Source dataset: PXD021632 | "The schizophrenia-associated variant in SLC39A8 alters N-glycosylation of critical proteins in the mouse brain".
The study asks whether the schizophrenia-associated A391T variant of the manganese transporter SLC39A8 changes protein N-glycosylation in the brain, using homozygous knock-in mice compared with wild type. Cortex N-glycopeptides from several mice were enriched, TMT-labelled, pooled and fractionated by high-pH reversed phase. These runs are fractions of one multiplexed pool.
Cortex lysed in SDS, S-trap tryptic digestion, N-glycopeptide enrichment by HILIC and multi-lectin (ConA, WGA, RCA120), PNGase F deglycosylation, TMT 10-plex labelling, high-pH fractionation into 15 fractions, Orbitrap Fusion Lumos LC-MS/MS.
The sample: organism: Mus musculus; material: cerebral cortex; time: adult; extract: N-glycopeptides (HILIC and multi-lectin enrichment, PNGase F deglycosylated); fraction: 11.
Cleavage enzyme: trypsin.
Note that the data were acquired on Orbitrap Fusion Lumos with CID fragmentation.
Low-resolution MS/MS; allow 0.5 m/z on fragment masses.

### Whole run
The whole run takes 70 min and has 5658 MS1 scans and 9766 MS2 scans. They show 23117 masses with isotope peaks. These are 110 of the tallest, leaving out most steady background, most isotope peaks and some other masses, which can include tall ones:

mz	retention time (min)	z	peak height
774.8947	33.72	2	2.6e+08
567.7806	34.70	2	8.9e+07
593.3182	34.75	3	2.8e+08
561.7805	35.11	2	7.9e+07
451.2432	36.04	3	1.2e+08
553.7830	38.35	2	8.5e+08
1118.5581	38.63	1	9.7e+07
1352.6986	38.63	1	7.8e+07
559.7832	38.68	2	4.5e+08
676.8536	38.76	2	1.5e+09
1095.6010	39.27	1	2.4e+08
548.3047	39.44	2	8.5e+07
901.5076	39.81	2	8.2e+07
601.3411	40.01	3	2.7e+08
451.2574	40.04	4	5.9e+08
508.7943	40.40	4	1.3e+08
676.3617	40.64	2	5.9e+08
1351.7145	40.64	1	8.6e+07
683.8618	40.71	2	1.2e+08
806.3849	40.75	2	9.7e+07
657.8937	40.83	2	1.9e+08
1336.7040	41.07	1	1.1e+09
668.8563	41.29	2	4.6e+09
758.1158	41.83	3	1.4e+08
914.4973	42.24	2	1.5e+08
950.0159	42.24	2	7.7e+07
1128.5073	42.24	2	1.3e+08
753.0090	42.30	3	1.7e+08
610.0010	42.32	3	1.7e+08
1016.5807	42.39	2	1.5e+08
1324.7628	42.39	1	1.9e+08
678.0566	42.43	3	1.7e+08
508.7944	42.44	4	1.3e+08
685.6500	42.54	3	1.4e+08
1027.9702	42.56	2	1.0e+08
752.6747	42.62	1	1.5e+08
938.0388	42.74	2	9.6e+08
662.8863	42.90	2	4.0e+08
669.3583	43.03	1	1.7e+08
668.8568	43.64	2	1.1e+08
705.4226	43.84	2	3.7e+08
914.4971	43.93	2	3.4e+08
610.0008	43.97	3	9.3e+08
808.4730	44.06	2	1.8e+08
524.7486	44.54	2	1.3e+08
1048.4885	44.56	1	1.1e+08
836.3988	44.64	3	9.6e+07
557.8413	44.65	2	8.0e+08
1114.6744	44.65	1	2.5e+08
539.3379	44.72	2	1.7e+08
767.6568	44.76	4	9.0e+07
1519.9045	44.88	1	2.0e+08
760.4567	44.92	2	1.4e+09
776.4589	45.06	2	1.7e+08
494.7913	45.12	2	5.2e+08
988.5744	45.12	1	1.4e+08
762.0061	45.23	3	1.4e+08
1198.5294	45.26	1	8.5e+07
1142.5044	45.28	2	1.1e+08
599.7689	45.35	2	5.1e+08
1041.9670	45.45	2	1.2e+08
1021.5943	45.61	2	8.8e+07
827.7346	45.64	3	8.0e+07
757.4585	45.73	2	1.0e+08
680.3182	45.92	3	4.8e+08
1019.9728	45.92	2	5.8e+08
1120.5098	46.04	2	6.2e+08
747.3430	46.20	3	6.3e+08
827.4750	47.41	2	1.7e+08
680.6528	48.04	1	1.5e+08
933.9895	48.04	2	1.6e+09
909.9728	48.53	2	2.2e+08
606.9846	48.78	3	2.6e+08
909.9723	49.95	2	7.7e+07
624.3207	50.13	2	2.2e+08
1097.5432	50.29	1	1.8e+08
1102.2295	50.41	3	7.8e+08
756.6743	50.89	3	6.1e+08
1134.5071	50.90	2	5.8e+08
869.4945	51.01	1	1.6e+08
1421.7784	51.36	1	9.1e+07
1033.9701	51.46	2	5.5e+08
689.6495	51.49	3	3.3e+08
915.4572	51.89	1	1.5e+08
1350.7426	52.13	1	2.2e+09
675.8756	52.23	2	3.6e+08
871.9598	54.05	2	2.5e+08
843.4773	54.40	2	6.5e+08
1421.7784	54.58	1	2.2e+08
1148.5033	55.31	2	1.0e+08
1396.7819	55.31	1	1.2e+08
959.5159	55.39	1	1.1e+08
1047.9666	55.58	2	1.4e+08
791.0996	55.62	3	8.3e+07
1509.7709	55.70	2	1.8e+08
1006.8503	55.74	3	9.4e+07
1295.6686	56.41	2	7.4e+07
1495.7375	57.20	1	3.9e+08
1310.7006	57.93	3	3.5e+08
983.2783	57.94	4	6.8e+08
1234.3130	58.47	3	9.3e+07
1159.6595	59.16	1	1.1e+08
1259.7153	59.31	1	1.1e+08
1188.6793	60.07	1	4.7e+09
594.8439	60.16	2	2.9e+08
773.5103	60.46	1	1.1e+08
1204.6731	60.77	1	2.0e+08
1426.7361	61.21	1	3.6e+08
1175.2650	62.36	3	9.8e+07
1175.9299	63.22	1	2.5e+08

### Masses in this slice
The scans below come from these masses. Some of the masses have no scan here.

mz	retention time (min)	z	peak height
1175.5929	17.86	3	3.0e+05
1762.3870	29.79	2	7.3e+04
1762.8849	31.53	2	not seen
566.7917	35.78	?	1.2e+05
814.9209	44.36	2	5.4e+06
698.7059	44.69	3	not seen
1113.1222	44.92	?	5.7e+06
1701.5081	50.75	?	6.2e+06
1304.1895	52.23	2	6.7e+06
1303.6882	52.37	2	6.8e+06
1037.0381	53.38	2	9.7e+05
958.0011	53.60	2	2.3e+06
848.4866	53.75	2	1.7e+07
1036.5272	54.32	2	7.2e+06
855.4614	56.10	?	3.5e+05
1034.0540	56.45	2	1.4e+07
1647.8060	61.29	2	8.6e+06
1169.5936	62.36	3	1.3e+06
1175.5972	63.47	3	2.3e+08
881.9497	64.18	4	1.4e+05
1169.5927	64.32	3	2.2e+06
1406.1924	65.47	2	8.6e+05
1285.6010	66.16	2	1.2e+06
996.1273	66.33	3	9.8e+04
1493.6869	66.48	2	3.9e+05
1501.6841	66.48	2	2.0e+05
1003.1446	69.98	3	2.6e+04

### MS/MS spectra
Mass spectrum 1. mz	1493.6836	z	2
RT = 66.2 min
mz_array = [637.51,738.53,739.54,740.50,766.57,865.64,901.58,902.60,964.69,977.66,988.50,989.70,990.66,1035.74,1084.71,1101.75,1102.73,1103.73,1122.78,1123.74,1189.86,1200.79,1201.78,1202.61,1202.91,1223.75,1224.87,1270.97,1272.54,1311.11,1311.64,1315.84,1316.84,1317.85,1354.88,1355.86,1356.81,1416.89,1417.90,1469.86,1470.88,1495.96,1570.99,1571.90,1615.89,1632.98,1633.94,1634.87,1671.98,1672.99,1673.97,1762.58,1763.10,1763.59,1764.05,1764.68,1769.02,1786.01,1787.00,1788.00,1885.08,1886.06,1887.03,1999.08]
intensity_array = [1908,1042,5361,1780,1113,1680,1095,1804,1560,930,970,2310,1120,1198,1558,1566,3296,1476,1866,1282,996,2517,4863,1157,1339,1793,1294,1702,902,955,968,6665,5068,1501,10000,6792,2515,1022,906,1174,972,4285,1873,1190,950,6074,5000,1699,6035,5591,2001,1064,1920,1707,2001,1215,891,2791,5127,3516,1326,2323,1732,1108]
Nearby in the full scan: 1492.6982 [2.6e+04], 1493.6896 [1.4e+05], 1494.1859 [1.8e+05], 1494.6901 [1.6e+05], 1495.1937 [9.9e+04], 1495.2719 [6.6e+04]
Peptide matches:
* [TMT6plex]-C[Carbamidomethyl]FSNYSLVN[Deamidated]TTN[Deamidated]MTSAVVEFWER (confidence 0.70)
* [TMT6plex]-C[Carbamidomethyl]FSN[Deamidated]YSLVNTTN[Deamidated]MTSAVVEFWER (confidence 0.25)
Explained peaks (top candidate):
| m/z | ion |
|---|---|
| 637.51 | y4 |
| 766.57 | y5 |
| 865.64 | y6 |
| 964.69 | y7 |
| 1035.74 | y8 |
| 1122.78 | y9 |
| 1223.75 | y10 |
| 1354.88 | y11 |
| 1469.86 | y12 |
| 1570.99 | y13 |
| 1671.98 | y14 |
| 1787.00 | y15 |
| 1886.06 | y16 |
| 1999.08 | y17 |
| 738.53 | b4 |
| 901.58 | b5 |
| 988.50 | b6 |
| 1101.75 | b7 |
| 1200.79 | b8 |
| 1315.84 | b9 |
| 1416.89 | b10 |
| 1632.98 | b12 |
| 1769.02 | y15-H2O |
| 1084.71 | b7-NH3 |
| 1615.89 | b12-NH3 |
| 1123.74 | y9 isotope |
| 1224.87 | y10 isotope |
| 1316.84 | b9 isotope |
| 1355.86 | y11 isotope |
| 1417.90 | b10 isotope |
| 1470.88 | y12 isotope |
| 1571.90 | y13 isotope |
| 1633.94 | b12 isotope |
| 1672.99 | y14 isotope |
| 1788.00 | y15 isotope |
| 1887.03 | y16 isotope |

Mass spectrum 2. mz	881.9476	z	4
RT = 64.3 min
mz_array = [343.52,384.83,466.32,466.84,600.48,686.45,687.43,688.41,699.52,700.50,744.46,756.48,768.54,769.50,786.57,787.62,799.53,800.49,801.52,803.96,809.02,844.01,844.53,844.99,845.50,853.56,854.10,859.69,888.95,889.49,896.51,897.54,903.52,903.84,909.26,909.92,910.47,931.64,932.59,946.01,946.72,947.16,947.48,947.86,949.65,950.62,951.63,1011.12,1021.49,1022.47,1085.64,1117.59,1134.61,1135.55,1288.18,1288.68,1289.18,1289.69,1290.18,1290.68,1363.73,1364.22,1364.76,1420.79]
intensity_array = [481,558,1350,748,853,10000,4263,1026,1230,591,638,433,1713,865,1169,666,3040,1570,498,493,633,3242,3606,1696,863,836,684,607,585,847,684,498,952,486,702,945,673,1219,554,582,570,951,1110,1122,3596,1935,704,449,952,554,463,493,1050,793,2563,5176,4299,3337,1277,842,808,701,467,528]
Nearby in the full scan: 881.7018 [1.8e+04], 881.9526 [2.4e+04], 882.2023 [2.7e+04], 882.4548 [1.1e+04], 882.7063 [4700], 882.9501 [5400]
Peptide matches:
* [TMT6plex]-LSAVVSYPN[Deamidated]ADSATVSYDVDLDNVLPEWVR (confidence 0.50)
* [TMT6plex]-LSAVVSYPNADSATVSYDVDLDNVLPEWVR via the M+1 peak (confidence 0.40)
* something else (confidence 0.10)
Explained peaks (top candidate):
| m/z | ion |
|---|---|
| 686.45 | y5 |
| 799.53 | y6 |
| 1288.68 | y23++ |
| 600.48 | b4 |
| 699.52 | b5 |
| 786.57 | b6 |
| 949.65 | b7 |
| 853.56 | b15++ |
| 1085.64 | b19++ |
| 1363.73 | b24++ |
| 768.54 | b6-H2O |
| 931.64 | b7-H2O |
| 844.53 | b15-H2O++ |
| 687.43 | y5 isotope |
| 700.50 | b5 isotope |
| 769.50 | b6-H2O isotope |
| 787.62 | b6 isotope |
| 800.49 | y6 isotope |
| 932.59 | b7-H2O isotope |
| 950.62 | b7 isotope |

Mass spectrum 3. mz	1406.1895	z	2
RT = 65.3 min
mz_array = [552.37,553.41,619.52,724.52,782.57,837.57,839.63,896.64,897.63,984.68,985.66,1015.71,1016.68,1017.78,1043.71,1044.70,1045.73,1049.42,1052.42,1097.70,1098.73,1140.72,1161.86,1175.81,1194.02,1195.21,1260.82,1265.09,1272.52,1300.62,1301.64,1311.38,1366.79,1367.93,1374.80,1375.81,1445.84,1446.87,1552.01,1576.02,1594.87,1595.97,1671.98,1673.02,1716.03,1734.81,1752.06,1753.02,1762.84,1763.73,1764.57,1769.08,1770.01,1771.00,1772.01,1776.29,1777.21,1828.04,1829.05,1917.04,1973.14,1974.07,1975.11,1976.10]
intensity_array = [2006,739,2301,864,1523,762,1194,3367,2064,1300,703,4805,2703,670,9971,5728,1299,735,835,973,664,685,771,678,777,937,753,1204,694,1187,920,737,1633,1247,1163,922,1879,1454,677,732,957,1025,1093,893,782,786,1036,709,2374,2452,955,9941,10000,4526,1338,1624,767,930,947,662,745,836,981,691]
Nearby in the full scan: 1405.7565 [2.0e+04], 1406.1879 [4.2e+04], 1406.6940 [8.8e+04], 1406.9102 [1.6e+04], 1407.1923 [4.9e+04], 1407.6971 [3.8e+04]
Peptide matches:
* [TMT6plex]-LFEYGGFPPEANYLFLGDYVDR (confidence 0.99)
Explained peaks:
| m/z | ion |
|---|---|
| 552.37 | y4 |
| 724.52 | y6 |
| 837.57 | y7 |
| 984.68 | y8 |
| 1097.70 | y9 |
| 1260.82 | y10 |
| 1374.80 | y11 |
| 1445.84 | y12 |
| 1671.98 | y14 |
| 1769.08 | y15 |
| 1973.14 | y17 |
| 1161.86 | y20++ |
| 619.52 | b3 |
| 782.57 | b4 |
| 839.63 | b5 |
| 896.64 | b6 |
| 1043.71 | b7 |
| 1140.72 | b8 |
| 1366.79 | b10 |
| 1552.01 | b12 |
| 1828.04 | b14 |
| 1752.06 | y15-NH3 |
| 1015.71 | y18++ or a7 |
| 553.41 | y4 isotope |
| 897.63 | b6 isotope |
| 985.66 | y8 isotope |
| 1044.70 | b7 isotope |
| 1098.73 | y9 isotope |
| 1367.93 | b10 isotope |
| 1375.81 | y11 isotope |
| 1446.87 | y12 isotope |
| 1673.02 | y14 isotope |
| 1753.02 | y15-NH3 isotope |
| 1770.01 | y15 isotope |
| 1829.05 | b14 isotope |
| 1974.07 | y17 isotope |

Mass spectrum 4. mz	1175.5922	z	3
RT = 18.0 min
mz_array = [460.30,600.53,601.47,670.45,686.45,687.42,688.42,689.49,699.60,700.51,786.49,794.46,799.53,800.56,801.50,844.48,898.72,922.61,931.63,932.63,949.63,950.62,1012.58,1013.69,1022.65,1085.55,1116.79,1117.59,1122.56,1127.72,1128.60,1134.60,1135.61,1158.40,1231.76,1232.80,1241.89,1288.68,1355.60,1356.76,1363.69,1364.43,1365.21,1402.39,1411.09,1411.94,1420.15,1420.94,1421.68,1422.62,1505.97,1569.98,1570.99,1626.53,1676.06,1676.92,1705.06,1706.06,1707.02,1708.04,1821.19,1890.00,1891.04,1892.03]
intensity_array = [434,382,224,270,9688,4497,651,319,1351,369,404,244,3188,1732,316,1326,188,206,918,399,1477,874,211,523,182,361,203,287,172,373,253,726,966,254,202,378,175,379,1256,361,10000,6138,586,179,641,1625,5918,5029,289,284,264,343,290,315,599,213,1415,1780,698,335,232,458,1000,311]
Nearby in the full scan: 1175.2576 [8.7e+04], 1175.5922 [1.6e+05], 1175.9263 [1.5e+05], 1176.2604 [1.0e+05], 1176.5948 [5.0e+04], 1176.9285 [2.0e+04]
Peptide matches:
* [TMT6plex]-LSAVVSYPN[Deamidated]ADSATVSYDVDLDNVLPEWVR (confidence 0.55)
* [TMT6plex]-LSAVVSYPNADSATVSYDVDLDN[Deamidated]VLPEWVR (confidence 0.30)
* something else (confidence 0.15)
Explained peaks (top candidate):
| m/z | ion |
|---|---|
| 460.30 | y3 |
| 686.45 | y5 |
| 799.53 | y6 |
| 898.72 | y7 |
| 1012.58 | y8 |
| 1127.72 | y9 |
| 1569.98 | y13 |
| 1288.68 | y23++ |
| 600.53 | b4 |
| 699.60 | b5 |
| 786.49 | b6 |
| 949.63 | b7 |
| 1232.80 | b10 |
| 1505.97 | b13 |
| 1706.06 | b15 |
| 1085.55 | b19++ |
| 1363.69 | b24++ |
| 1420.15 | b25++ |
| 1626.53 | b28++ |
| 1676.06 | b29++ |
| 931.63 | b7-H2O |
| 844.48 | b15-H2O++ |
| 687.42 | y5 isotope |
| 700.51 | b5 isotope |
| 800.56 | y6 isotope |
| 932.63 | b7-H2O isotope |
| 950.62 | b7 isotope |
| 1128.60 | y9 isotope |
| 1570.99 | y13 isotope |
| 1707.02 | b15 isotope |

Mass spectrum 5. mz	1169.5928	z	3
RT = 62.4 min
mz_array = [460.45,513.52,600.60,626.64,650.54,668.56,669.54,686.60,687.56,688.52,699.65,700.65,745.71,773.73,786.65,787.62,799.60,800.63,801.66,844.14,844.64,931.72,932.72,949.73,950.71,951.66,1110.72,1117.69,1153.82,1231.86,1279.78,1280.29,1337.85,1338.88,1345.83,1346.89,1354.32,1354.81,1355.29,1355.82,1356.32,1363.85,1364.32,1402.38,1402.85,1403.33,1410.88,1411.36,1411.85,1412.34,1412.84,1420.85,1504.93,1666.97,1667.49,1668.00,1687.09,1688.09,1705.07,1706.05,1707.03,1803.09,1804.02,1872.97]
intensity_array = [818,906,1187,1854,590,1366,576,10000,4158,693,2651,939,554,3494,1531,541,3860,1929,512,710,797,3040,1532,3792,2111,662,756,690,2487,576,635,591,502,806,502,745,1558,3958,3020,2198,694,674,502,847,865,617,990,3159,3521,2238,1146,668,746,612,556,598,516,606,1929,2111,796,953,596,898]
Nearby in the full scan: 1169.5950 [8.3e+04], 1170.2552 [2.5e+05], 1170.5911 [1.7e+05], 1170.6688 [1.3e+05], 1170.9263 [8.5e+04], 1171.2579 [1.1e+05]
Peptide matches:
* [TMT6plex]-LSAVVSYPNADSATVSYDVDLDN[Ammonia-loss]VLPEWVR (confidence 0.25)
* something else (confidence 0.75)
Explained peaks:
| m/z | ion |
|---|---|
| 460.45 | y3 |
| 686.60 | y5 |
| 799.60 | y6 |
| 1110.72 | y9 |
| 1338.88 | y11 |
| 1803.09 | y15 |
| 1279.78 | y23++ |
| 600.60 | b4 |
| 699.65 | b5 |
| 786.65 | b6 |
| 949.73 | b7 |
| 1231.86 | b10 |
| 1346.89 | b11 |
| 1504.93 | b13 |
| 1705.07 | b15 |
| 1354.81 | b24++ |
| 1411.36 | b25++ |
| 1666.97 | b29++ |
| 668.56 | y5-H2O |
| 1420.85 | y12-NH3 |
| 931.72 | b7-H2O |
| 1687.09 | b15-H2O |
| 1688.09 | b15-NH3 |
| 844.14 | b15-H2O++ |
| 1345.83 | b24-H2O++ |
| 1402.38 | b25-H2O++ |
| 687.56 | y5 isotope |
| 700.65 | b5 isotope |
| 787.62 | b6 isotope |
| 800.63 | y6 isotope |
| 932.72 | b7-H2O isotope |
| 950.71 | b7 isotope |
| 1706.05 | b15 isotope |
| 1804.02 | y15 isotope |

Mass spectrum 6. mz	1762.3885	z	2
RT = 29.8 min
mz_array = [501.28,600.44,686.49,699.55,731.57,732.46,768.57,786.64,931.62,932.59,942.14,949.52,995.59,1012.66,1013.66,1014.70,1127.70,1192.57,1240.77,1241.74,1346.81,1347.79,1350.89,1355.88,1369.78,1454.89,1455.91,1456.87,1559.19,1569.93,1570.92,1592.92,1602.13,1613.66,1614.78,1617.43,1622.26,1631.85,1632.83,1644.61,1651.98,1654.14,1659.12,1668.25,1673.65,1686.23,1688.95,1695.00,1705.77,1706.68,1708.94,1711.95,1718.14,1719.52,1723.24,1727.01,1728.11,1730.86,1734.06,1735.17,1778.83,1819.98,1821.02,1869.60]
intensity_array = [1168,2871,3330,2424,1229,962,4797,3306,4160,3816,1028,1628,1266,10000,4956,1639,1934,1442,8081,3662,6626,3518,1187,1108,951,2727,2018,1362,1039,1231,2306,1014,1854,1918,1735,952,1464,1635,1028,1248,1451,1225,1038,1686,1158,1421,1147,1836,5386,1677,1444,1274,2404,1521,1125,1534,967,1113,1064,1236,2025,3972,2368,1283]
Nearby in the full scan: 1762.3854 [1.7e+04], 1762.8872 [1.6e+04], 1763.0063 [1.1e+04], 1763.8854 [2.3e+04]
Peptide matches:
* [TMT6plex]-LSAVVSYPNADSATVSYDVDLDNVLPEWVR (confidence 0.90)
Explained peaks:
| m/z | ion |
|---|---|
| 686.49 | y5 |
| 1012.66 | y8 |
| 1127.70 | y9 |
| 1240.77 | y10 |
| 1355.88 | y11 |
| 1454.89 | y12 |
| 1569.93 | y13 |
| 1819.98 | y15 |
| 1369.78 | y24++ |
| 501.28 | b3 |
| 600.44 | b4 |
| 699.55 | b5 |
| 786.64 | b6 |
| 949.52 | b7 |
| 1346.81 | b11 |
| 995.59 | y8-NH3 |
| 768.57 | b6-H2O |
| 931.62 | b7-H2O |
| 1013.66 | y8 isotope |
| 1241.74 | y10 isotope |
| 1347.79 | b11 isotope |
| 1455.91 | y12 isotope |
| 1821.02 | y15 isotope |

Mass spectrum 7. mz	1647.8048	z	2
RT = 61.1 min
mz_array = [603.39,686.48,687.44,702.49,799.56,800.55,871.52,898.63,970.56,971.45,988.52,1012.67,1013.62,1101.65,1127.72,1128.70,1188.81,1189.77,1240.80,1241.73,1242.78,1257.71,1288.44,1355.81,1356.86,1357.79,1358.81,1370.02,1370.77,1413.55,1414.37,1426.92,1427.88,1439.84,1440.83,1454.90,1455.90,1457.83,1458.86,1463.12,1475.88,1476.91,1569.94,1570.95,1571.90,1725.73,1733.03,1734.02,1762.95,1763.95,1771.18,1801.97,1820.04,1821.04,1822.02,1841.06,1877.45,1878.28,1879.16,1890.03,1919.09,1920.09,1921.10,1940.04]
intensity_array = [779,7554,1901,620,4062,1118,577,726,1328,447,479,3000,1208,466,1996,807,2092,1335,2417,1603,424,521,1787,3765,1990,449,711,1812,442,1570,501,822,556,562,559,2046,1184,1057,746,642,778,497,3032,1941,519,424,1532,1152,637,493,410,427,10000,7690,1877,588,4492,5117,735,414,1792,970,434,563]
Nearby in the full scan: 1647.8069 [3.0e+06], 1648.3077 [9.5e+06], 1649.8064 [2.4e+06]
Relative to scan 6, the neutral mass is about 229.17 Da lighter. The peaks in common include that scan's y8, y9, y10, y11, y12, y13, y15 and y24++.
Peptide matches:
* LSAVVSYPNADSATVSYDVDLDNVLPEWVR (confidence 0.99)
Explained peaks:
| m/z | ion |
|---|---|
| 686.48 | y5 |
| 799.56 | y6 |
| 898.63 | y7 |
| 1012.67 | y8 |
| 1127.72 | y9 |
| 1240.80 | y10 |
| 1355.81 | y11 |
| 1454.90 | y12 |
| 1569.94 | y13 |
| 1733.03 | y14 |
| 1820.04 | y15 |
| 1919.09 | y16 |
| 1288.44 | y23++ |
| 1370.02 | y24++ |
| 1413.55 | y25++ |
| 1463.12 | y26++ |
| 1475.88 | b15 |
| 1841.06 | b18 |
| 1940.04 | b19 |
| 1801.97 | y15-H2O |
| 702.49 | b7-H2O |
| 1257.71 | b13-H2O |
| 1358.81 | b14-H2O |
| 1457.83 | b15-H2O |
| 687.44 | y5 isotope |
| 800.55 | y6 isotope |
| 1013.62 | y8 isotope |
| 1128.70 | y9 isotope |
| 1241.73 | y10 isotope |
| 1356.86 | y11 isotope |
| 1455.90 | y12 isotope |
| 1476.91 | b15 isotope |
| 1570.95 | y13 isotope |
| 1734.02 | y14 isotope |
| 1821.04 | y15 isotope |
| 1920.09 | y16 isotope |

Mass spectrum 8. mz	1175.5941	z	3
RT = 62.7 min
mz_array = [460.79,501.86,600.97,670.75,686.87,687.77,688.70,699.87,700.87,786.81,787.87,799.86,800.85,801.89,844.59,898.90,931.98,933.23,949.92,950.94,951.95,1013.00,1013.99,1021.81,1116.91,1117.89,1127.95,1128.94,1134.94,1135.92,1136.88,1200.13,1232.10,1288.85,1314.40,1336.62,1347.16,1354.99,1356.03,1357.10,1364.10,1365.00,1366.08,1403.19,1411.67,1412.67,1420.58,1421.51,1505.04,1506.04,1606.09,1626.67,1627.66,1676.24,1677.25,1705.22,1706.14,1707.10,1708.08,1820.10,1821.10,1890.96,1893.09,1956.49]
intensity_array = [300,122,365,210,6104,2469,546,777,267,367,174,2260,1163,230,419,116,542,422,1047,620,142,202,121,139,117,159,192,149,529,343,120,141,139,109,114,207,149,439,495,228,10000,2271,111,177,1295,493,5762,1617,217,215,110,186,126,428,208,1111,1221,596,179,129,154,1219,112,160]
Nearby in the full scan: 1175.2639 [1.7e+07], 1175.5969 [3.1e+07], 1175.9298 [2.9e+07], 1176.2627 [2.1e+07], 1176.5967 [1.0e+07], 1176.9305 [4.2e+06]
Peptide matches:
* [TMT6plex]-LSAVVSYPNADSATVSYDVDLDN[Deamidated]VLPEWVR (confidence 0.40)
* [TMT6plex]-LSAVVSYPN[Deamidated]ADSATVSYDVDLDNVLPEWVR (confidence 0.15)
* [TMT6plex]-LSAVVSYPNADSATVSYDVDLDNVLPEWVR via the M+1 peak (confidence 0.05)
* something else (confidence 0.40)
Explained peaks (top candidate):
| m/z | ion |
|---|---|
| 799.86 | y6 |
| 699.87 | b5 |
| 786.81 | b6 |
| 949.92 | b7 |
| 1505.04 | b13 |
| 1705.22 | b15 |
| 1364.10 | b24++ |
| 1420.58 | b25++ |
| 1676.24 | b29++ |
| 931.98 | b7-H2O |
| 1354.99 | b24-H2O++ |
| 1411.67 | b25-H2O++ |
| 700.87 | b5 isotope |
| 787.87 | b6 isotope |
| 800.85 | y6 isotope |
| 950.94 | b7 isotope |
| 1506.04 | b13 isotope |
| 1706.14 | b15 isotope |

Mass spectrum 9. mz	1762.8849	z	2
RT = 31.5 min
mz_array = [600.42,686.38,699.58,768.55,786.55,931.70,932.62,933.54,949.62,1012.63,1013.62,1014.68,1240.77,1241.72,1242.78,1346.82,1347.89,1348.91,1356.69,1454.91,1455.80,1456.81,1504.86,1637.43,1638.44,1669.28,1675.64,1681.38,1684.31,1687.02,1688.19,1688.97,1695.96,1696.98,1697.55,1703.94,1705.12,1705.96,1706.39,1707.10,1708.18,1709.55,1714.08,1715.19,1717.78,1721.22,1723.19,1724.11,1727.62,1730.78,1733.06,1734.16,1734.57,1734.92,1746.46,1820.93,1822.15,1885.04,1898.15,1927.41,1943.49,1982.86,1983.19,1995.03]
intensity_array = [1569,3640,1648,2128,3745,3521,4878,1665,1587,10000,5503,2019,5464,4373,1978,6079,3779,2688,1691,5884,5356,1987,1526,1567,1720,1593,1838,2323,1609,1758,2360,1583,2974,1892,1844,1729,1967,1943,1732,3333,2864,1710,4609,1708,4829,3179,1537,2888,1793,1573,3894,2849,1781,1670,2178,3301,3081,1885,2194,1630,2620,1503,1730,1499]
Compared with scan 6, this peptide measures about 0.99 Da heavier. The peaks in common include scan 6's b4, b5, b6, b7, b11 and y5.
Peptide matches:
* [TMT6plex]-LSAVVSYPNADSATVSYDVDLDN[Deamidated]VLPEWVR (confidence 0.80)
* [TMT6plex]-LSAVVSYPNADSATVSYDVDLDNVLPEWVR via the M+1 peak (confidence 0.10)
Explained peaks (top candidate):
| m/z | ion |
|---|---|
| 686.38 | y5 |
| 1013.62 | y8 |
| 1241.72 | y10 |
| 1356.69 | y11 |
| 1820.93 | y15 |
| 600.42 | b4 |
| 699.58 | b5 |
| 786.55 | b6 |
| 949.62 | b7 |
| 1346.82 | b11 |
| 1504.86 | b13 |
| 768.55 | b6-H2O |
| 931.70 | b7-H2O |
| 1687.02 | b15-H2O |
| 1014.68 | y8 isotope |
| 1242.78 | y10 isotope |
| 1347.89 | b11 isotope |

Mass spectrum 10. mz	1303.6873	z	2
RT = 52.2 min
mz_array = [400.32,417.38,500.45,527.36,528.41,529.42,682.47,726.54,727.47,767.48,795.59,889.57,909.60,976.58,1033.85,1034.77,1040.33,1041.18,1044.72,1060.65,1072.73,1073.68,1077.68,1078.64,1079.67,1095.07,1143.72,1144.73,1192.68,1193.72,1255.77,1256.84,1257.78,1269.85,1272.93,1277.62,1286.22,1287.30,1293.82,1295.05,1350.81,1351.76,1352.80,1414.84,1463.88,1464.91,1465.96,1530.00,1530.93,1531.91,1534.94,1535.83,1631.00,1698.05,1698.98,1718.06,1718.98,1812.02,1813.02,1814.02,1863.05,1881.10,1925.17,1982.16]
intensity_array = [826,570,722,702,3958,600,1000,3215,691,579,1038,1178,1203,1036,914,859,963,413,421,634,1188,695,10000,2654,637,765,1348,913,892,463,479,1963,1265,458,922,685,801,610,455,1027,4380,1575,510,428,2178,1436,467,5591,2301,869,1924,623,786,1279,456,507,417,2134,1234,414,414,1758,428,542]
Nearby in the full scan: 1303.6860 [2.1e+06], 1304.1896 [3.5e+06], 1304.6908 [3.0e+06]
Peptide matches:
* [TMT6plex]-VAQPGINYALGTN[Deamidated]TSYPNNLLR (confidence 0.99)
Explained peaks:
| m/z | ion |
|---|---|
| 726.54 | y6 |
| 889.57 | y7 |
| 976.58 | y8 |
| 1077.68 | y9 |
| 1192.68 | y10 |
| 1293.82 | y11 |
| 1350.81 | y12 |
| 1463.88 | y13 |
| 1534.94 | y14 |
| 1698.05 | y15 |
| 1812.02 | y16 |
| 1925.17 | y17 |
| 1982.16 | y18 |
| 1040.33 | y19++ |
| 400.32 | b2 |
| 528.41 | b3 |
| 682.47 | b5 |
| 795.59 | b6 |
| 909.60 | b7 |
| 1072.73 | b8 |
| 1143.72 | b9 |
| 1256.84 | b10 |
| 1414.84 | b12 |
| 1530.00 | b13 |
| 1631.00 | b14 |
| 1718.06 | b15 |
| 1881.10 | b16 |
| 1060.65 | y9-NH3 |
| 1863.05 | b16-H2O |
| 500.45 | a3 |
| 1044.72 | a8 |
| 1295.05 | precursor-H2O++ |
| 529.42 | b3 isotope |
| 727.47 | y6 isotope |
| 1073.68 | b8 isotope |
| 1078.64 | y9 isotope |
| 1144.73 | b9 isotope |
| 1193.72 | y10 isotope |
| 1257.78 | b10 isotope |
| 1351.76 | y12 isotope |
| 1464.91 | y13 isotope |
| 1530.93 | b13 isotope |
| 1535.83 | y14 isotope |
| 1698.98 | y15 isotope |
| 1718.98 | b15 isotope |
| 1813.02 | y16 isotope |

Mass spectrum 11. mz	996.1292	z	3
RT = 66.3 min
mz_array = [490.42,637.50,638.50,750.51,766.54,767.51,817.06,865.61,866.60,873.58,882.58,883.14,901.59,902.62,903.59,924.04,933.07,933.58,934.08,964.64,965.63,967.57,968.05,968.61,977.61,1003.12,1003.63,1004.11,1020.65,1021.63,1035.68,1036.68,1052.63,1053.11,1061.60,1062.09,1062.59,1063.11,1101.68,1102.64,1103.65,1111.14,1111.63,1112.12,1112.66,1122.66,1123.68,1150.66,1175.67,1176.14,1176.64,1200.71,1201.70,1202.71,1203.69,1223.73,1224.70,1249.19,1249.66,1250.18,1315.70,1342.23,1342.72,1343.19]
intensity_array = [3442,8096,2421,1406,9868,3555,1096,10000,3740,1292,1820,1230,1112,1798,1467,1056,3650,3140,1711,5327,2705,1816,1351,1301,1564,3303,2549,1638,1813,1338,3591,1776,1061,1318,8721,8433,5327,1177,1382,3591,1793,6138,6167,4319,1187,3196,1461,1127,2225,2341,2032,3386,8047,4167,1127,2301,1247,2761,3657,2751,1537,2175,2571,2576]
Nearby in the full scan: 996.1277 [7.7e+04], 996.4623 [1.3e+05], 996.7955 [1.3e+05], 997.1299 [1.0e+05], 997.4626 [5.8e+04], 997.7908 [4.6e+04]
Peptide matches:
* [TMT6plex]-C[Carbamidomethyl]FSN[Deamidated]YSLVNTTN[Deamidated]MTSAVVEFWER (confidence 0.50)
* [TMT6plex]-C[Carbamidomethyl]FSNYSLVN[Deamidated]TTN[Deamidated]MTSAVVEFWER (confidence 0.30)
* [TMT6plex]-C[Carbamidomethyl]FSN[Deamidated]YSLVN[Deamidated]TTNMTSAVVEFWER (confidence 0.15)
Explained peaks (top candidate):
| m/z | ion |
|---|---|
| 490.42 | y3 |
| 637.50 | y4 |
| 766.54 | y5 |
| 865.61 | y6 |
| 964.64 | y7 |
| 1035.68 | y8 |
| 1122.66 | y9 |
| 1223.73 | y10 |
| 902.62 | b5 |
| 1102.64 | b7 |
| 1201.70 | b8 |
| 1315.70 | b9 |
| 817.06 | b12++ |
| 882.58 | b13++ |
| 933.07 | b14++ |
| 1061.60 | b17++ |
| 1111.14 | b18++ |
| 1175.67 | b19++ |
| 1249.19 | b20++ |
| 1342.23 | b21++ |
| 750.51 | b11-H2O++ |
| 873.58 | b13-H2O++ |
| 924.04 | b14-H2O++ |
| 967.57 | b15-H2O++ |
| 1003.12 | b16-H2O++ |
| 1052.63 | b17-H2O++ |
| 638.50 | y4 isotope |
| 767.51 | y5 isotope |
| 866.60 | y6 isotope |
| 965.63 | y7 isotope |
| 1036.68 | y8 isotope |
| 1103.65 | b7 isotope |
| 1123.68 | y9 isotope |
| 1202.71 | b8 isotope |
| 1224.70 | y10 isotope |

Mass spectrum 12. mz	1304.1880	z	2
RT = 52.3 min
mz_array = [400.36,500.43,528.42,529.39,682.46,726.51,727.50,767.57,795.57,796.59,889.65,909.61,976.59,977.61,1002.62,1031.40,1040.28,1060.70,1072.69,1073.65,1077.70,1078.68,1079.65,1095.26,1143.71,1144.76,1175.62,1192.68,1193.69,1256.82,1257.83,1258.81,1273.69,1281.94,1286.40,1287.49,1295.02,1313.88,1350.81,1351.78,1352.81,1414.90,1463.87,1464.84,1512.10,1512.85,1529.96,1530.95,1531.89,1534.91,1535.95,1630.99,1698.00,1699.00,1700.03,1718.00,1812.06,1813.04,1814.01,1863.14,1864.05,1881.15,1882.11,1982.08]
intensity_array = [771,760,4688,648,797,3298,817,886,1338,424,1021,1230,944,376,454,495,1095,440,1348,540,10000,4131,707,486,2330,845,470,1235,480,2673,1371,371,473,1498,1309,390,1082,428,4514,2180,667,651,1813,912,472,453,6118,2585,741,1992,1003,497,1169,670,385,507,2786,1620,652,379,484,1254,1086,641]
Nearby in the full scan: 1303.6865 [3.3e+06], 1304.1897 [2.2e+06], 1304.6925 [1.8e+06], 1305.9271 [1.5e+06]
Peptide matches:
* [TMT6plex]-VAQPGINYALGTN[Deamidated]TSYPNNLLR via the M+1 peak (confidence 0.90)
Explained peaks:
| m/z | ion |
|---|---|
| 726.51 | y6 |
| 889.65 | y7 |
| 976.59 | y8 |
| 1077.70 | y9 |
| 1192.68 | y10 |
| 1350.81 | y12 |
| 1463.87 | y13 |
| 1534.91 | y14 |
| 1698.00 | y15 |
| 1812.06 | y16 |
| 1982.08 | y18 |
| 1040.28 | y19++ |
| 400.36 | b2 |
| 528.42 | b3 |
| 682.46 | b5 |
| 795.57 | b6 |
| 909.61 | b7 |
| 1072.69 | b8 |
| 1143.71 | b9 |
| 1256.82 | b10 |
| 1313.88 | b11 |
| 1414.90 | b12 |
| 1529.96 | b13 |
| 1630.99 | b14 |
| 1718.00 | b15 |
| 1881.15 | b16 |
| 1060.70 | y9-NH3 |
| 1175.62 | y10-NH3 |
| 1095.26 | y20-H2O++ |
| 1863.14 | b16-H2O |
| 1864.05 | b16-NH3 |
| 500.43 | a3 |
| 767.57 | a6 |
| 1295.02 | precursor-H2O++ |
| 529.39 | b3 isotope |
| 727.50 | y6 isotope |
| 796.59 | b6 isotope |
| 977.61 | y8 isotope |
| 1073.65 | b8 isotope |
| 1078.68 | y9 isotope |
| 1144.76 | b9 isotope |
| 1193.69 | y10 isotope |
| 1257.83 | b10 isotope |
| 1351.78 | y12 isotope |
| 1464.84 | y13 isotope |
| 1530.95 | b13 isotope |
| 1535.95 | y14 isotope |
| 1699.00 | y15 isotope |
| 1813.04 | y16 isotope |
| 1882.11 | b16 isotope |

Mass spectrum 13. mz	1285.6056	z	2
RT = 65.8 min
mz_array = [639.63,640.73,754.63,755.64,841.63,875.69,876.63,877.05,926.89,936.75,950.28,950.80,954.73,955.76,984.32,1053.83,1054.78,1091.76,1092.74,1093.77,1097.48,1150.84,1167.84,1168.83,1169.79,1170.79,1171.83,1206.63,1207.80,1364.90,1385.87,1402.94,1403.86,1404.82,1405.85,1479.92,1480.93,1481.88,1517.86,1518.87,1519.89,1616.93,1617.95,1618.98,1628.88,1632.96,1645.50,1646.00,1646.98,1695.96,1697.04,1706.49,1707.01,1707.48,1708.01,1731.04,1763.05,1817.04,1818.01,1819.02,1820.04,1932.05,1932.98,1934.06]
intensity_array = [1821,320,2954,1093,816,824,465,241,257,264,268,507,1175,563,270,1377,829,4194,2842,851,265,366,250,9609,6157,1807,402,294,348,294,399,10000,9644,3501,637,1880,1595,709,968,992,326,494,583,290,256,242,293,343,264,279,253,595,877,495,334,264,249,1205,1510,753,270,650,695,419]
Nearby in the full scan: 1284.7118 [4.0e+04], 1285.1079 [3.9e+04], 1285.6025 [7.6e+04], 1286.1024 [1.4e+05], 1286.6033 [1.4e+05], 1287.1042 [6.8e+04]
Peptide matches:
* [TMT6plex]-FFN[Deamidated]DSIVDPVDSEWFGFYR (confidence 0.98)
Explained peaks:
| m/z | ion |
|---|---|
| 875.69 | y6 |
| 1091.76 | y8 |
| 1206.63 | y9 |
| 1402.94 | y11 |
| 1517.86 | y12 |
| 1616.93 | y13 |
| 1817.04 | y15 |
| 1932.05 | y16 |
| 639.63 | b3 |
| 754.63 | b4 |
| 841.63 | b5 |
| 954.73 | b6 |
| 1053.83 | b7 |
| 1168.83 | b8 |
| 1364.90 | b10 |
| 1479.92 | b11 |
| 1695.96 | b13 |
| 1385.87 | y11-NH3 |
| 936.75 | b6-H2O |
| 1150.84 | b8-H2O |
| 640.73 | b3 isotope |
| 755.64 | b4 isotope |
| 876.63 | y6 isotope |
| 955.76 | b6 isotope |
| 1054.78 | b7 isotope |
| 1092.74 | y8 isotope |
| 1169.79 | b8 isotope |
| 1403.86 | y11 isotope |
| 1480.93 | b11 isotope |
| 1518.87 | y12 isotope |
| 1617.95 | y13 isotope |
| 1697.04 | b13 isotope |
| 1818.01 | y15 isotope |
| 1932.98 | y16 isotope |

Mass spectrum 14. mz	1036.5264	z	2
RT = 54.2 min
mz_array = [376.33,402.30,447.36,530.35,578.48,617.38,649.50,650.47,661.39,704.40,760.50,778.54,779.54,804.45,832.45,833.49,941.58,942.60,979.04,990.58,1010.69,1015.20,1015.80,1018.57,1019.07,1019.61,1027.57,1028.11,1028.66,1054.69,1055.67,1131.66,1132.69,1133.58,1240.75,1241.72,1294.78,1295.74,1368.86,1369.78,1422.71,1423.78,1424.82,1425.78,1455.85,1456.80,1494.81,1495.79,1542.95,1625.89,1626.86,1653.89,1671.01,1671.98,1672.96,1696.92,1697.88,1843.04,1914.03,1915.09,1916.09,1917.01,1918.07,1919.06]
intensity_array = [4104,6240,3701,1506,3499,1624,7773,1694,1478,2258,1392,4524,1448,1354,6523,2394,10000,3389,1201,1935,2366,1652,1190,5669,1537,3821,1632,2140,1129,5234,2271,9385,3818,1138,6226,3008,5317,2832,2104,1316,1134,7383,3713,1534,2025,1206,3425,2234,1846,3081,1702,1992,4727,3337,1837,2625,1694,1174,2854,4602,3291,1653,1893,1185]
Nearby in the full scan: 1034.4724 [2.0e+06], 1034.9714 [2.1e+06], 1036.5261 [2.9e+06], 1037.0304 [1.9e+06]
Peptide matches:
* [TMT6plex]-GN[Deamidated]QSSQWLYEAMAK[TMT6plex] (confidence 0.90)
* [TMT6plex]-GNQ[Deamidated]SSQWLYEAMAK[TMT6plex] (confidence 0.10)
Explained peaks (top candidate):
| m/z | ion |
|---|---|
| 376.33 | y1 |
| 447.36 | y2 |
| 578.48 | y3 |
| 649.50 | y4 |
| 778.54 | y5 |
| 941.58 | y6 |
| 1054.69 | y7 |
| 1240.75 | y8 |
| 1368.86 | y9 |
| 1455.85 | y10 |
| 1542.95 | y11 |
| 1671.01 | y12 |
| 402.30 | b2 |
| 530.35 | b3 |
| 617.38 | b4 |
| 704.40 | b5 |
| 832.45 | b6 |
| 1018.57 | b7 |
| 1131.66 | b8 |
| 1294.78 | b9 |
| 1423.78 | b10 |
| 1494.81 | b11 |
| 1625.89 | b12 |
| 1696.92 | b13 |
| 760.50 | y5-H2O |
| 1653.89 | y12-NH3 |
| 804.45 | a6 |
| 990.58 | a7 |
| 1027.57 | precursor-H2O++ |
| 650.47 | y4 isotope |
| 779.54 | y5 isotope |
| 833.49 | b6 isotope |
| 942.60 | y6 isotope |
| 1055.67 | y7 isotope |
| 1132.69 | b8 isotope |
| 1241.72 | y8 isotope |
| 1295.74 | b9 isotope |
| 1369.78 | y9 isotope |
| 1424.82 | b10 isotope |
| 1456.80 | y10 isotope |
| 1495.79 | b11 isotope |
| 1626.86 | b12 isotope |
| 1671.98 | y12 isotope |
| 1697.88 | b13 isotope |

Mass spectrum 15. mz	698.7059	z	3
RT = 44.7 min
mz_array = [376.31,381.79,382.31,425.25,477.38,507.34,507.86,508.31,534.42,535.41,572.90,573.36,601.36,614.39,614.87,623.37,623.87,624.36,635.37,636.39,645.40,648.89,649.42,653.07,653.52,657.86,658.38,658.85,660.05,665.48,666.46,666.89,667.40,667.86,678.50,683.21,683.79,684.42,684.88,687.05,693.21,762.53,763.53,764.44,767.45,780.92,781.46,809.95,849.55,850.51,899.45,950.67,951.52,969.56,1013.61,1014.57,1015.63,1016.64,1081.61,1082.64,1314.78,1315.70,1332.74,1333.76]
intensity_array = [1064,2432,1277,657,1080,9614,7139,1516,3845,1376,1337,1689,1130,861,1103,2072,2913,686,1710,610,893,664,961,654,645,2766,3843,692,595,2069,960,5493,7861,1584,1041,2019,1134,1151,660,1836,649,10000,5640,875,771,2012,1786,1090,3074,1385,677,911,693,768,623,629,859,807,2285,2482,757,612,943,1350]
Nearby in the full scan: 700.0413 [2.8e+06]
Peptide matches:
* [TMT6plex]-RGDLN[Deamidated]INMTSPMGTK[TMT6plex] (confidence 0.60)
* [TMT6plex]-RGDLNIN[Deamidated]MTSPMGTK[TMT6plex] (confidence 0.35)
Explained peaks (top candidate):
| m/z | ion |
|---|---|
| 376.31 | y1 |
| 477.38 | y2 |
| 534.42 | y3 |
| 665.48 | y4 |
| 762.53 | y5 |
| 381.79 | y5++ |
| 849.55 | y6 |
| 950.67 | y7 |
| 1081.61 | y8 |
| 899.45 | b6 |
| 1013.61 | b7 |
| 507.34 | b7++ |
| 572.90 | b8++ |
| 623.37 | b9++ |
| 1332.74 | b10 |
| 666.89 | b10++ |
| 780.92 | b12++ |
| 653.52 | b4-H2O |
| 614.39 | b9-H2O++ |
| 1314.78 | b10-H2O |
| 657.86 | b10-H2O++ |
| 535.41 | y3 isotope |
| 666.46 | y4 isotope |
| 763.53 | y5 isotope |
| 850.51 | y6 isotope |
| 951.52 | y7 isotope |

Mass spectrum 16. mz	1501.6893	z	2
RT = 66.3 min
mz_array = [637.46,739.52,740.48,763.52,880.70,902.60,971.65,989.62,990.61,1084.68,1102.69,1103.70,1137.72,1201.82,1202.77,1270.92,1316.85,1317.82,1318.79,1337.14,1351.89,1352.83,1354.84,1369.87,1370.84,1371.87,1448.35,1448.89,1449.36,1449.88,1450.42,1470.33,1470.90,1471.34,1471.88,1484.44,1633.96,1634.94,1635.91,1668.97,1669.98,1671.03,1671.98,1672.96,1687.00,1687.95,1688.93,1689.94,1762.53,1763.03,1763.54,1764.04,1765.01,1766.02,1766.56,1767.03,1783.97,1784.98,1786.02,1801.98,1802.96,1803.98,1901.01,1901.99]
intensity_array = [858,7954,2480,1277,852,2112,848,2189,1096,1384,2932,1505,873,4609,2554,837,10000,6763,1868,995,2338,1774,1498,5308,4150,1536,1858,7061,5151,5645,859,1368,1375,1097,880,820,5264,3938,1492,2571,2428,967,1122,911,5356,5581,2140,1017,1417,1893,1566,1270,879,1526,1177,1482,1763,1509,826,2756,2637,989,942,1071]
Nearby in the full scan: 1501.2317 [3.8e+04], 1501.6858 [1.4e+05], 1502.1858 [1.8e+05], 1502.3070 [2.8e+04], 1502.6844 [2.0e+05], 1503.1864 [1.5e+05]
Peptide matches:
* [TMT6plex]-C[Carbamidomethyl]FSN[Deamidated]YSLVN[Deamidated]TTNM[Oxidation]TSAVVEFWER (confidence 0.75)
* [TMT6plex]-C[Carbamidomethyl]FSN[Deamidated]YSLVNTTN[Deamidated]M[Oxidation]TSAVVEFWER (confidence 0.10)
* something else (confidence 0.15)
Explained peaks (top candidate):
| m/z | ion |
|---|---|
| 637.46 | y4 |
| 1370.84 | y11 |
| 1687.00 | y14 |
| 1801.98 | y15 |
| 1901.01 | y16 |
| 739.52 | b4 |
| 902.60 | b5 |
| 989.62 | b6 |
| 1102.69 | b7 |
| 1201.82 | b8 |
| 1316.85 | b9 |
| 1668.97 | y14-H2O |
| 1783.97 | y15-H2O |
| 971.65 | b6-H2O |
| 1084.68 | b7-H2O |
| 1763.03 | b13-NH3 |
| 740.48 | b4 isotope |
| 990.61 | b6 isotope |
| 1103.70 | b7 isotope |
| 1202.77 | b8 isotope |
| 1317.82 | b9 isotope |
| 1371.87 | y11 isotope |
| 1687.95 | y14 isotope |
| 1802.96 | y15 isotope |
| 1901.99 | y16 isotope |

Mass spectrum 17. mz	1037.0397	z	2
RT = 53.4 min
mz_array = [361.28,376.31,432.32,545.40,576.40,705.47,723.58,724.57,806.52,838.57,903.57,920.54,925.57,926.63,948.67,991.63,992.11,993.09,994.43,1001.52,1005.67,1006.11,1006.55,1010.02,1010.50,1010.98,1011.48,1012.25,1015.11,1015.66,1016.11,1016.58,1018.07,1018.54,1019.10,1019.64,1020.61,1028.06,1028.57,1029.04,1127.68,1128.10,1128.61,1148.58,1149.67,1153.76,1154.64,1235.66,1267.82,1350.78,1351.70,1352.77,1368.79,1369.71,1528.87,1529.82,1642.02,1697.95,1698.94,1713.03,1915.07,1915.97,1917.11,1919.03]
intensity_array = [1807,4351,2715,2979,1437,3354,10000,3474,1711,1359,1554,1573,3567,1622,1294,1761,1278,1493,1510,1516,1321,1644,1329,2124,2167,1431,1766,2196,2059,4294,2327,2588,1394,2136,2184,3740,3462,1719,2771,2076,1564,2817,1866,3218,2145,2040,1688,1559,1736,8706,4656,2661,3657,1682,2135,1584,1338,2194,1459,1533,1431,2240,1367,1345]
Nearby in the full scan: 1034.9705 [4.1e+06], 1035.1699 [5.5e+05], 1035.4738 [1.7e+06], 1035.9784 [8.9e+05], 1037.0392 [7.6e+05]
Peptide matches:
* [TMT6plex]-MALC[Carbamidomethyl]TNN[Deamidated]ISDFTVK[TMT6plex] (confidence 0.90)
Explained peaks:
| m/z | ion |
|---|---|
| 376.31 | y1 |
| 576.40 | y3 |
| 723.58 | y4 |
| 838.57 | y5 |
| 925.57 | y6 |
| 1153.76 | y8 |
| 1267.82 | y9 |
| 1368.79 | y10 |
| 1528.87 | y11 |
| 1642.02 | y12 |
| 1713.03 | y13 |
| 361.28 | b1 |
| 432.32 | b2 |
| 545.40 | b3 |
| 705.47 | b4 |
| 806.52 | b5 |
| 920.54 | b6 |
| 1148.58 | b8 |
| 1235.66 | b9 |
| 1350.78 | b10 |
| 1697.95 | b13 |
| 903.57 | b6-NH3 |
| 1018.54 | b7-NH3 |
| 1028.06 | precursor-H2O++ |
| 724.57 | y4 isotope |
| 926.63 | y6 isotope |
| 1149.67 | b8 isotope |
| 1154.64 | y8 isotope |
| 1351.70 | b10 isotope |
| 1369.71 | y10 isotope |
| 1529.82 | y11 isotope |
| 1698.94 | b13 isotope |

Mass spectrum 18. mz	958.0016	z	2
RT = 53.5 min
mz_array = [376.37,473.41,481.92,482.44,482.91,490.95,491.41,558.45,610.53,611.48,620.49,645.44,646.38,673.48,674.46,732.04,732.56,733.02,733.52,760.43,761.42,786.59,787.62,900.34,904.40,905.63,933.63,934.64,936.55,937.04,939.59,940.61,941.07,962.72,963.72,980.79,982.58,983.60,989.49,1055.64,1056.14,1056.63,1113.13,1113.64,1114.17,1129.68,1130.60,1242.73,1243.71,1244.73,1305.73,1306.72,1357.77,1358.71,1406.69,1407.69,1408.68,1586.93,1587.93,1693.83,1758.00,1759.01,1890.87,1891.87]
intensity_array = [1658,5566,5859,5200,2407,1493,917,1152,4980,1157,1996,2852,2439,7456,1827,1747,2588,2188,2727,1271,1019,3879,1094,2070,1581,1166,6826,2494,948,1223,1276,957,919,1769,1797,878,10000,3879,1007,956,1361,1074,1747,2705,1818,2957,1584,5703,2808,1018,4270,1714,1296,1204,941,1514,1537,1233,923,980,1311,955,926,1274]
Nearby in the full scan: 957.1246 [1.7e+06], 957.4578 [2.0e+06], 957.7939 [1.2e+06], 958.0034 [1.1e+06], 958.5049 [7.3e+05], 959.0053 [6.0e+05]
Peptide matches:
* [TMT6plex]-VGATDLFPC[Carbamidomethyl]N[Deamidated]FSK[TMT6plex] (confidence 0.99)
Explained peaks:
| m/z | ion |
|---|---|
| 376.37 | y1 |
| 610.53 | y3 |
| 982.58 | y6 |
| 1129.68 | y7 |
| 1242.73 | y8 |
| 1357.77 | y9 |
| 1586.93 | y12 |
| 558.45 | b4 |
| 673.48 | b5 |
| 786.59 | b6 |
| 933.63 | b7 |
| 1305.73 | b10 |
| 645.44 | a5 |
| 611.48 | y3 isotope |
| 674.46 | b5 isotope |
| 787.62 | b6 isotope |
| 934.64 | b7 isotope |
| 983.60 | y6 isotope |
| 1130.60 | y7 isotope |
| 1243.71 | y8 isotope |
| 1306.72 | b10 isotope |
| 1358.71 | y9 isotope |
| 1587.93 | y12 isotope |

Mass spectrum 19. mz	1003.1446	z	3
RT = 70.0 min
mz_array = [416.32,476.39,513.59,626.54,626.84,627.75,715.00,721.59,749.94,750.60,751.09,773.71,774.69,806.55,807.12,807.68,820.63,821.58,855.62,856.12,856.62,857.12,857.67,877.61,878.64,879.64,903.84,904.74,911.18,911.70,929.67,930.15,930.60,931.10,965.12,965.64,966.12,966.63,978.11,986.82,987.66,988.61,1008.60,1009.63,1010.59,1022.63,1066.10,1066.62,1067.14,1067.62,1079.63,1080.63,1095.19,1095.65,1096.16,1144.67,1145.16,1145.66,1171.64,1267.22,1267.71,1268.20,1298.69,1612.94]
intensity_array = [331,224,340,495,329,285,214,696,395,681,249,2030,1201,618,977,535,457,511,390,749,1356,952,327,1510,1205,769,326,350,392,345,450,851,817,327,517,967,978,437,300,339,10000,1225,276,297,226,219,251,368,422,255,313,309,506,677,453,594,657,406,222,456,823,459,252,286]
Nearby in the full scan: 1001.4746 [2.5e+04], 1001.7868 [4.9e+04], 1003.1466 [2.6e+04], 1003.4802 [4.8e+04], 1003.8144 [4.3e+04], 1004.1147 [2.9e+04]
Peptide matches:
* [TMT6plex]-DVVDYSEENFAIVFAAMGVNMETAR (confidence 0.90)
Explained peaks:
| m/z | ion |
|---|---|
| 476.39 | y4 |
| 721.59 | y6 |
| 820.63 | y7 |
| 877.61 | y8 |
| 1008.60 | y9 |
| 1079.63 | y10 |
| 821.58 | b5 |
| 806.55 | b12++ |
| 929.67 | b14++ |
| 965.12 | b15++ |

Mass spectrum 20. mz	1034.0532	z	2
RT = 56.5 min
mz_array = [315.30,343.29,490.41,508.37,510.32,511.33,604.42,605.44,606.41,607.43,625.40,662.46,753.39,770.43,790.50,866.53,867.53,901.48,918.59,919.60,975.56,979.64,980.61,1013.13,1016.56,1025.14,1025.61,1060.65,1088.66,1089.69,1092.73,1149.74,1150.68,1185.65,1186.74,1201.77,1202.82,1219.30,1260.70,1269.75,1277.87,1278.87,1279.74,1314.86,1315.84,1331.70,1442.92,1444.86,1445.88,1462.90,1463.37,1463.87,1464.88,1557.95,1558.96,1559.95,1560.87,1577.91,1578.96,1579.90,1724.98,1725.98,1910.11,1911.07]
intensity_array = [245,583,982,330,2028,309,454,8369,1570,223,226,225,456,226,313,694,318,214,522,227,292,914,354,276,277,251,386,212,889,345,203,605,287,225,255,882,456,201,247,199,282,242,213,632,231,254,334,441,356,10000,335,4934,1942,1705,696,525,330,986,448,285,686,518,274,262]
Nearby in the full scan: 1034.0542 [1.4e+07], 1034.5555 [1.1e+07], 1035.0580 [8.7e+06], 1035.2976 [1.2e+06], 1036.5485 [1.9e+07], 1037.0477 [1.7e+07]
Peptide matches:
* [TMT6plex]-LFN[Deamidated]GQQGIIIQN[Deamidated]FSTR (confidence 0.99)
Explained peaks:
| m/z | ion |
|---|---|
| 510.32 | y4 |
| 625.40 | y5 |
| 753.39 | y6 |
| 866.53 | y7 |
| 979.64 | y8 |
| 1092.73 | y9 |
| 1149.74 | y10 |
| 1277.87 | y11 |
| 1462.90 | y13 |
| 1577.91 | y14 |
| 1724.98 | y15 |
| 343.29 | b1 |
| 490.41 | b2 |
| 605.44 | b3 |
| 662.46 | b4 |
| 790.50 | b5 |
| 918.59 | b6 |
| 975.56 | b7 |
| 1088.66 | b8 |
| 1201.77 | b9 |
| 1314.86 | b10 |
| 1442.92 | b11 |
| 1557.95 | b12 |
| 1260.70 | y11-NH3 |
| 1444.86 | y13-H2O |
| 901.48 | b6-NH3 |
| 315.30 | a1 |
| 1060.65 | a8 |
| 1025.14 | precursor-H2O++ |
| 511.33 | y4 isotope |
| 606.41 | b3 isotope |
| 867.53 | y7 isotope |
| 919.60 | b6 isotope |
| 980.61 | y8 isotope |
| 1089.69 | b8 isotope |
| 1150.68 | y10 isotope |
| 1202.82 | b9 isotope |
| 1278.87 | y11 isotope |
| 1315.84 | b10 isotope |
| 1558.96 | b12 isotope |
| 1578.96 | y14 isotope |
| 1725.98 | y15 isotope |

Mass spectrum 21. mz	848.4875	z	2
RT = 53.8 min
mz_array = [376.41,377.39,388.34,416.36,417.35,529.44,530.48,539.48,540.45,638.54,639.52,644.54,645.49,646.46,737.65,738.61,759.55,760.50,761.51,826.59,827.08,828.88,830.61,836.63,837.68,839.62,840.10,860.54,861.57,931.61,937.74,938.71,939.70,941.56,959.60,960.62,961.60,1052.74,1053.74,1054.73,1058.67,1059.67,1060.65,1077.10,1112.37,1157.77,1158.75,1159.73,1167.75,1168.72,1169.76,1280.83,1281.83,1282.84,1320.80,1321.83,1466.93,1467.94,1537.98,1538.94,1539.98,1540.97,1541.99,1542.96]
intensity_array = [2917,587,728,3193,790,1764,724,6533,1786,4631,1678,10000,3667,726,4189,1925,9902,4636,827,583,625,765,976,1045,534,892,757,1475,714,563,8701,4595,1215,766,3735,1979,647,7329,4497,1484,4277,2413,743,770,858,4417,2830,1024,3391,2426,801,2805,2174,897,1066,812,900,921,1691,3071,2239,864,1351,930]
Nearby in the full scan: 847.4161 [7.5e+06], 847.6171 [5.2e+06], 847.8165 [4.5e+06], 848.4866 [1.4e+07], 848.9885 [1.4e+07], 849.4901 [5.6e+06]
Peptide matches:
* [TMT6plex]-WIN[Deamidated]DTVVVYK[TMT6plex] (confidence 0.99)
Explained peaks:
| m/z | ion |
|---|---|
| 376.41 | y1 |
| 539.48 | y2 |
| 638.54 | y3 |
| 737.65 | y4 |
| 836.63 | y5 |
| 937.74 | y6 |
| 1052.74 | y7 |
| 1167.75 | y8 |
| 1280.83 | y9 |
| 416.36 | b1 |
| 529.44 | b2 |
| 644.54 | b3 |
| 759.55 | b4 |
| 860.54 | b5 |
| 959.60 | b6 |
| 1058.67 | b7 |
| 1157.77 | b8 |
| 1320.80 | b9 |
| 941.56 | b6-H2O |
| 388.34 | a1 |
| 931.61 | a6 |
| 839.62 | precursor-H2O++ |
| 377.39 | y1 isotope |
| 417.35 | b1 isotope |
| 530.48 | b2 isotope |
| 540.45 | y2 isotope |
| 639.52 | y3 isotope |
| 645.49 | b3 isotope |
| 738.61 | y4 isotope |
| 760.50 | b4 isotope |
| 837.68 | y5 isotope |
| 861.57 | b5 isotope |
| 938.71 | y6 isotope |
| 960.62 | b6 isotope |
| 1053.74 | y7 isotope |
| 1059.67 | b7 isotope |
| 1158.75 | b8 isotope |
| 1168.72 | y8 isotope |
| 1281.83 | y9 isotope |
| 1321.83 | b9 isotope |

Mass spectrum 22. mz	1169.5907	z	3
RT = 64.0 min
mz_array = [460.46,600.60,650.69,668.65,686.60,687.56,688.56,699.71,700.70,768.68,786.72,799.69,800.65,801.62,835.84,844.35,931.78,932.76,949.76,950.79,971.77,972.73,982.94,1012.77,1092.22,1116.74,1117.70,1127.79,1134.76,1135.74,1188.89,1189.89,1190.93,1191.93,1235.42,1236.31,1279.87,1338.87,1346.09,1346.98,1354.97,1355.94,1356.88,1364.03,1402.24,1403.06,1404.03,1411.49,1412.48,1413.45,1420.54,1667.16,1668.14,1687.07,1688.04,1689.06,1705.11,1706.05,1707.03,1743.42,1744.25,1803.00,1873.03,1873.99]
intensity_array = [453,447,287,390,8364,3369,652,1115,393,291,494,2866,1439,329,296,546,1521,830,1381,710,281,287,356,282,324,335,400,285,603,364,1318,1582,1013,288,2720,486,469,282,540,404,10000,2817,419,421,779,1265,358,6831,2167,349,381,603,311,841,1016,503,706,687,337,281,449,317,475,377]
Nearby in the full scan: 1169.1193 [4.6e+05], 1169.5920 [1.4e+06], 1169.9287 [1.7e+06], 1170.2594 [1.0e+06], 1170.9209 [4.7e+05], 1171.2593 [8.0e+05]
Peptide matches: not identified

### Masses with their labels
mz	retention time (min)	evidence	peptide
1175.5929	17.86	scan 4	[TMT6plex]-LSAVVSYPN[Deamidated]ADSATVSYDVDLDNVLPEWVR (site uncertain)
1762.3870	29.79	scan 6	[TMT6plex]-LSAVVSYPNADSATVSYDVDLDNVLPEWVR
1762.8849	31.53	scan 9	[TMT6plex]-LSAVVSYPNADSATVSYDVDLDN[Deamidated]VLPEWVR (uncertain)
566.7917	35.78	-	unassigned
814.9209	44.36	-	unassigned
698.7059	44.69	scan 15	[TMT6plex]-RGDLN[Deamidated]INMTSPMGTK[TMT6plex] (site uncertain)
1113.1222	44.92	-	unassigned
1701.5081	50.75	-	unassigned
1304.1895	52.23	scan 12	[TMT6plex]-VAQPGINYALGTN[Deamidated]TSYPNNLLR via the M+1 peak
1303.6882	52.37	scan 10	[TMT6plex]-VAQPGINYALGTN[Deamidated]TSYPNNLLR
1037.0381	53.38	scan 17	[TMT6plex]-MALC[Carbamidomethyl]TNN[Deamidated]ISDFTVK[TMT6plex]
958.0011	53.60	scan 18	[TMT6plex]-VGATDLFPC[Carbamidomethyl]N[Deamidated]FSK[TMT6plex]
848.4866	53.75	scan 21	[TMT6plex]-WIN[Deamidated]DTVVVYK[TMT6plex]
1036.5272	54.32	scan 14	[TMT6plex]-GN[Deamidated]QSSQWLYEAMAK[TMT6plex] (site uncertain)
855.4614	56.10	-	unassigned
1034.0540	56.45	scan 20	[TMT6plex]-LFN[Deamidated]GQQGIIIQN[Deamidated]FSTR
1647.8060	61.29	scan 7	LSAVVSYPNADSATVSYDVDLDNVLPEWVR
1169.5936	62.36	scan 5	[TMT6plex]-LSAVVSYPNADSATVSYDVDLDN[Ammonia-loss]VLPEWVR (only a guess)
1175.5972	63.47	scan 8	[TMT6plex]-LSAVVSYPNADSATVSYDVDLDN[Deamidated]VLPEWVR (only a guess)
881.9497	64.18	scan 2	[TMT6plex]-LSAVVSYPN[Deamidated]ADSATVSYDVDLDNVLPEWVR (uncertain)
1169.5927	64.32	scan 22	unassigned
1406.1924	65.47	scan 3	[TMT6plex]-LFEYGGFPPEANYLFLGDYVDR
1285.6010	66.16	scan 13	[TMT6plex]-FFN[Deamidated]DSIVDPVDSEWFGFYR
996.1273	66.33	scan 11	[TMT6plex]-C[Carbamidomethyl]FSN[Deamidated]YSLVNTTN[Deamidated]MTSAVVEFWER (site uncertain)
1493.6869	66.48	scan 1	[TMT6plex]-C[Carbamidomethyl]FSNYSLVN[Deamidated]TTN[Deamidated]MTSAVVEFWER (site uncertain)
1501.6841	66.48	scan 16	[TMT6plex]-C[Carbamidomethyl]FSN[Deamidated]YSLVN[Deamidated]TTNM[Oxidation]TSAVVEFWER (site uncertain)
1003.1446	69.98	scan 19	[TMT6plex]-DVVDYSEENFAIVFAAMGVNMETAR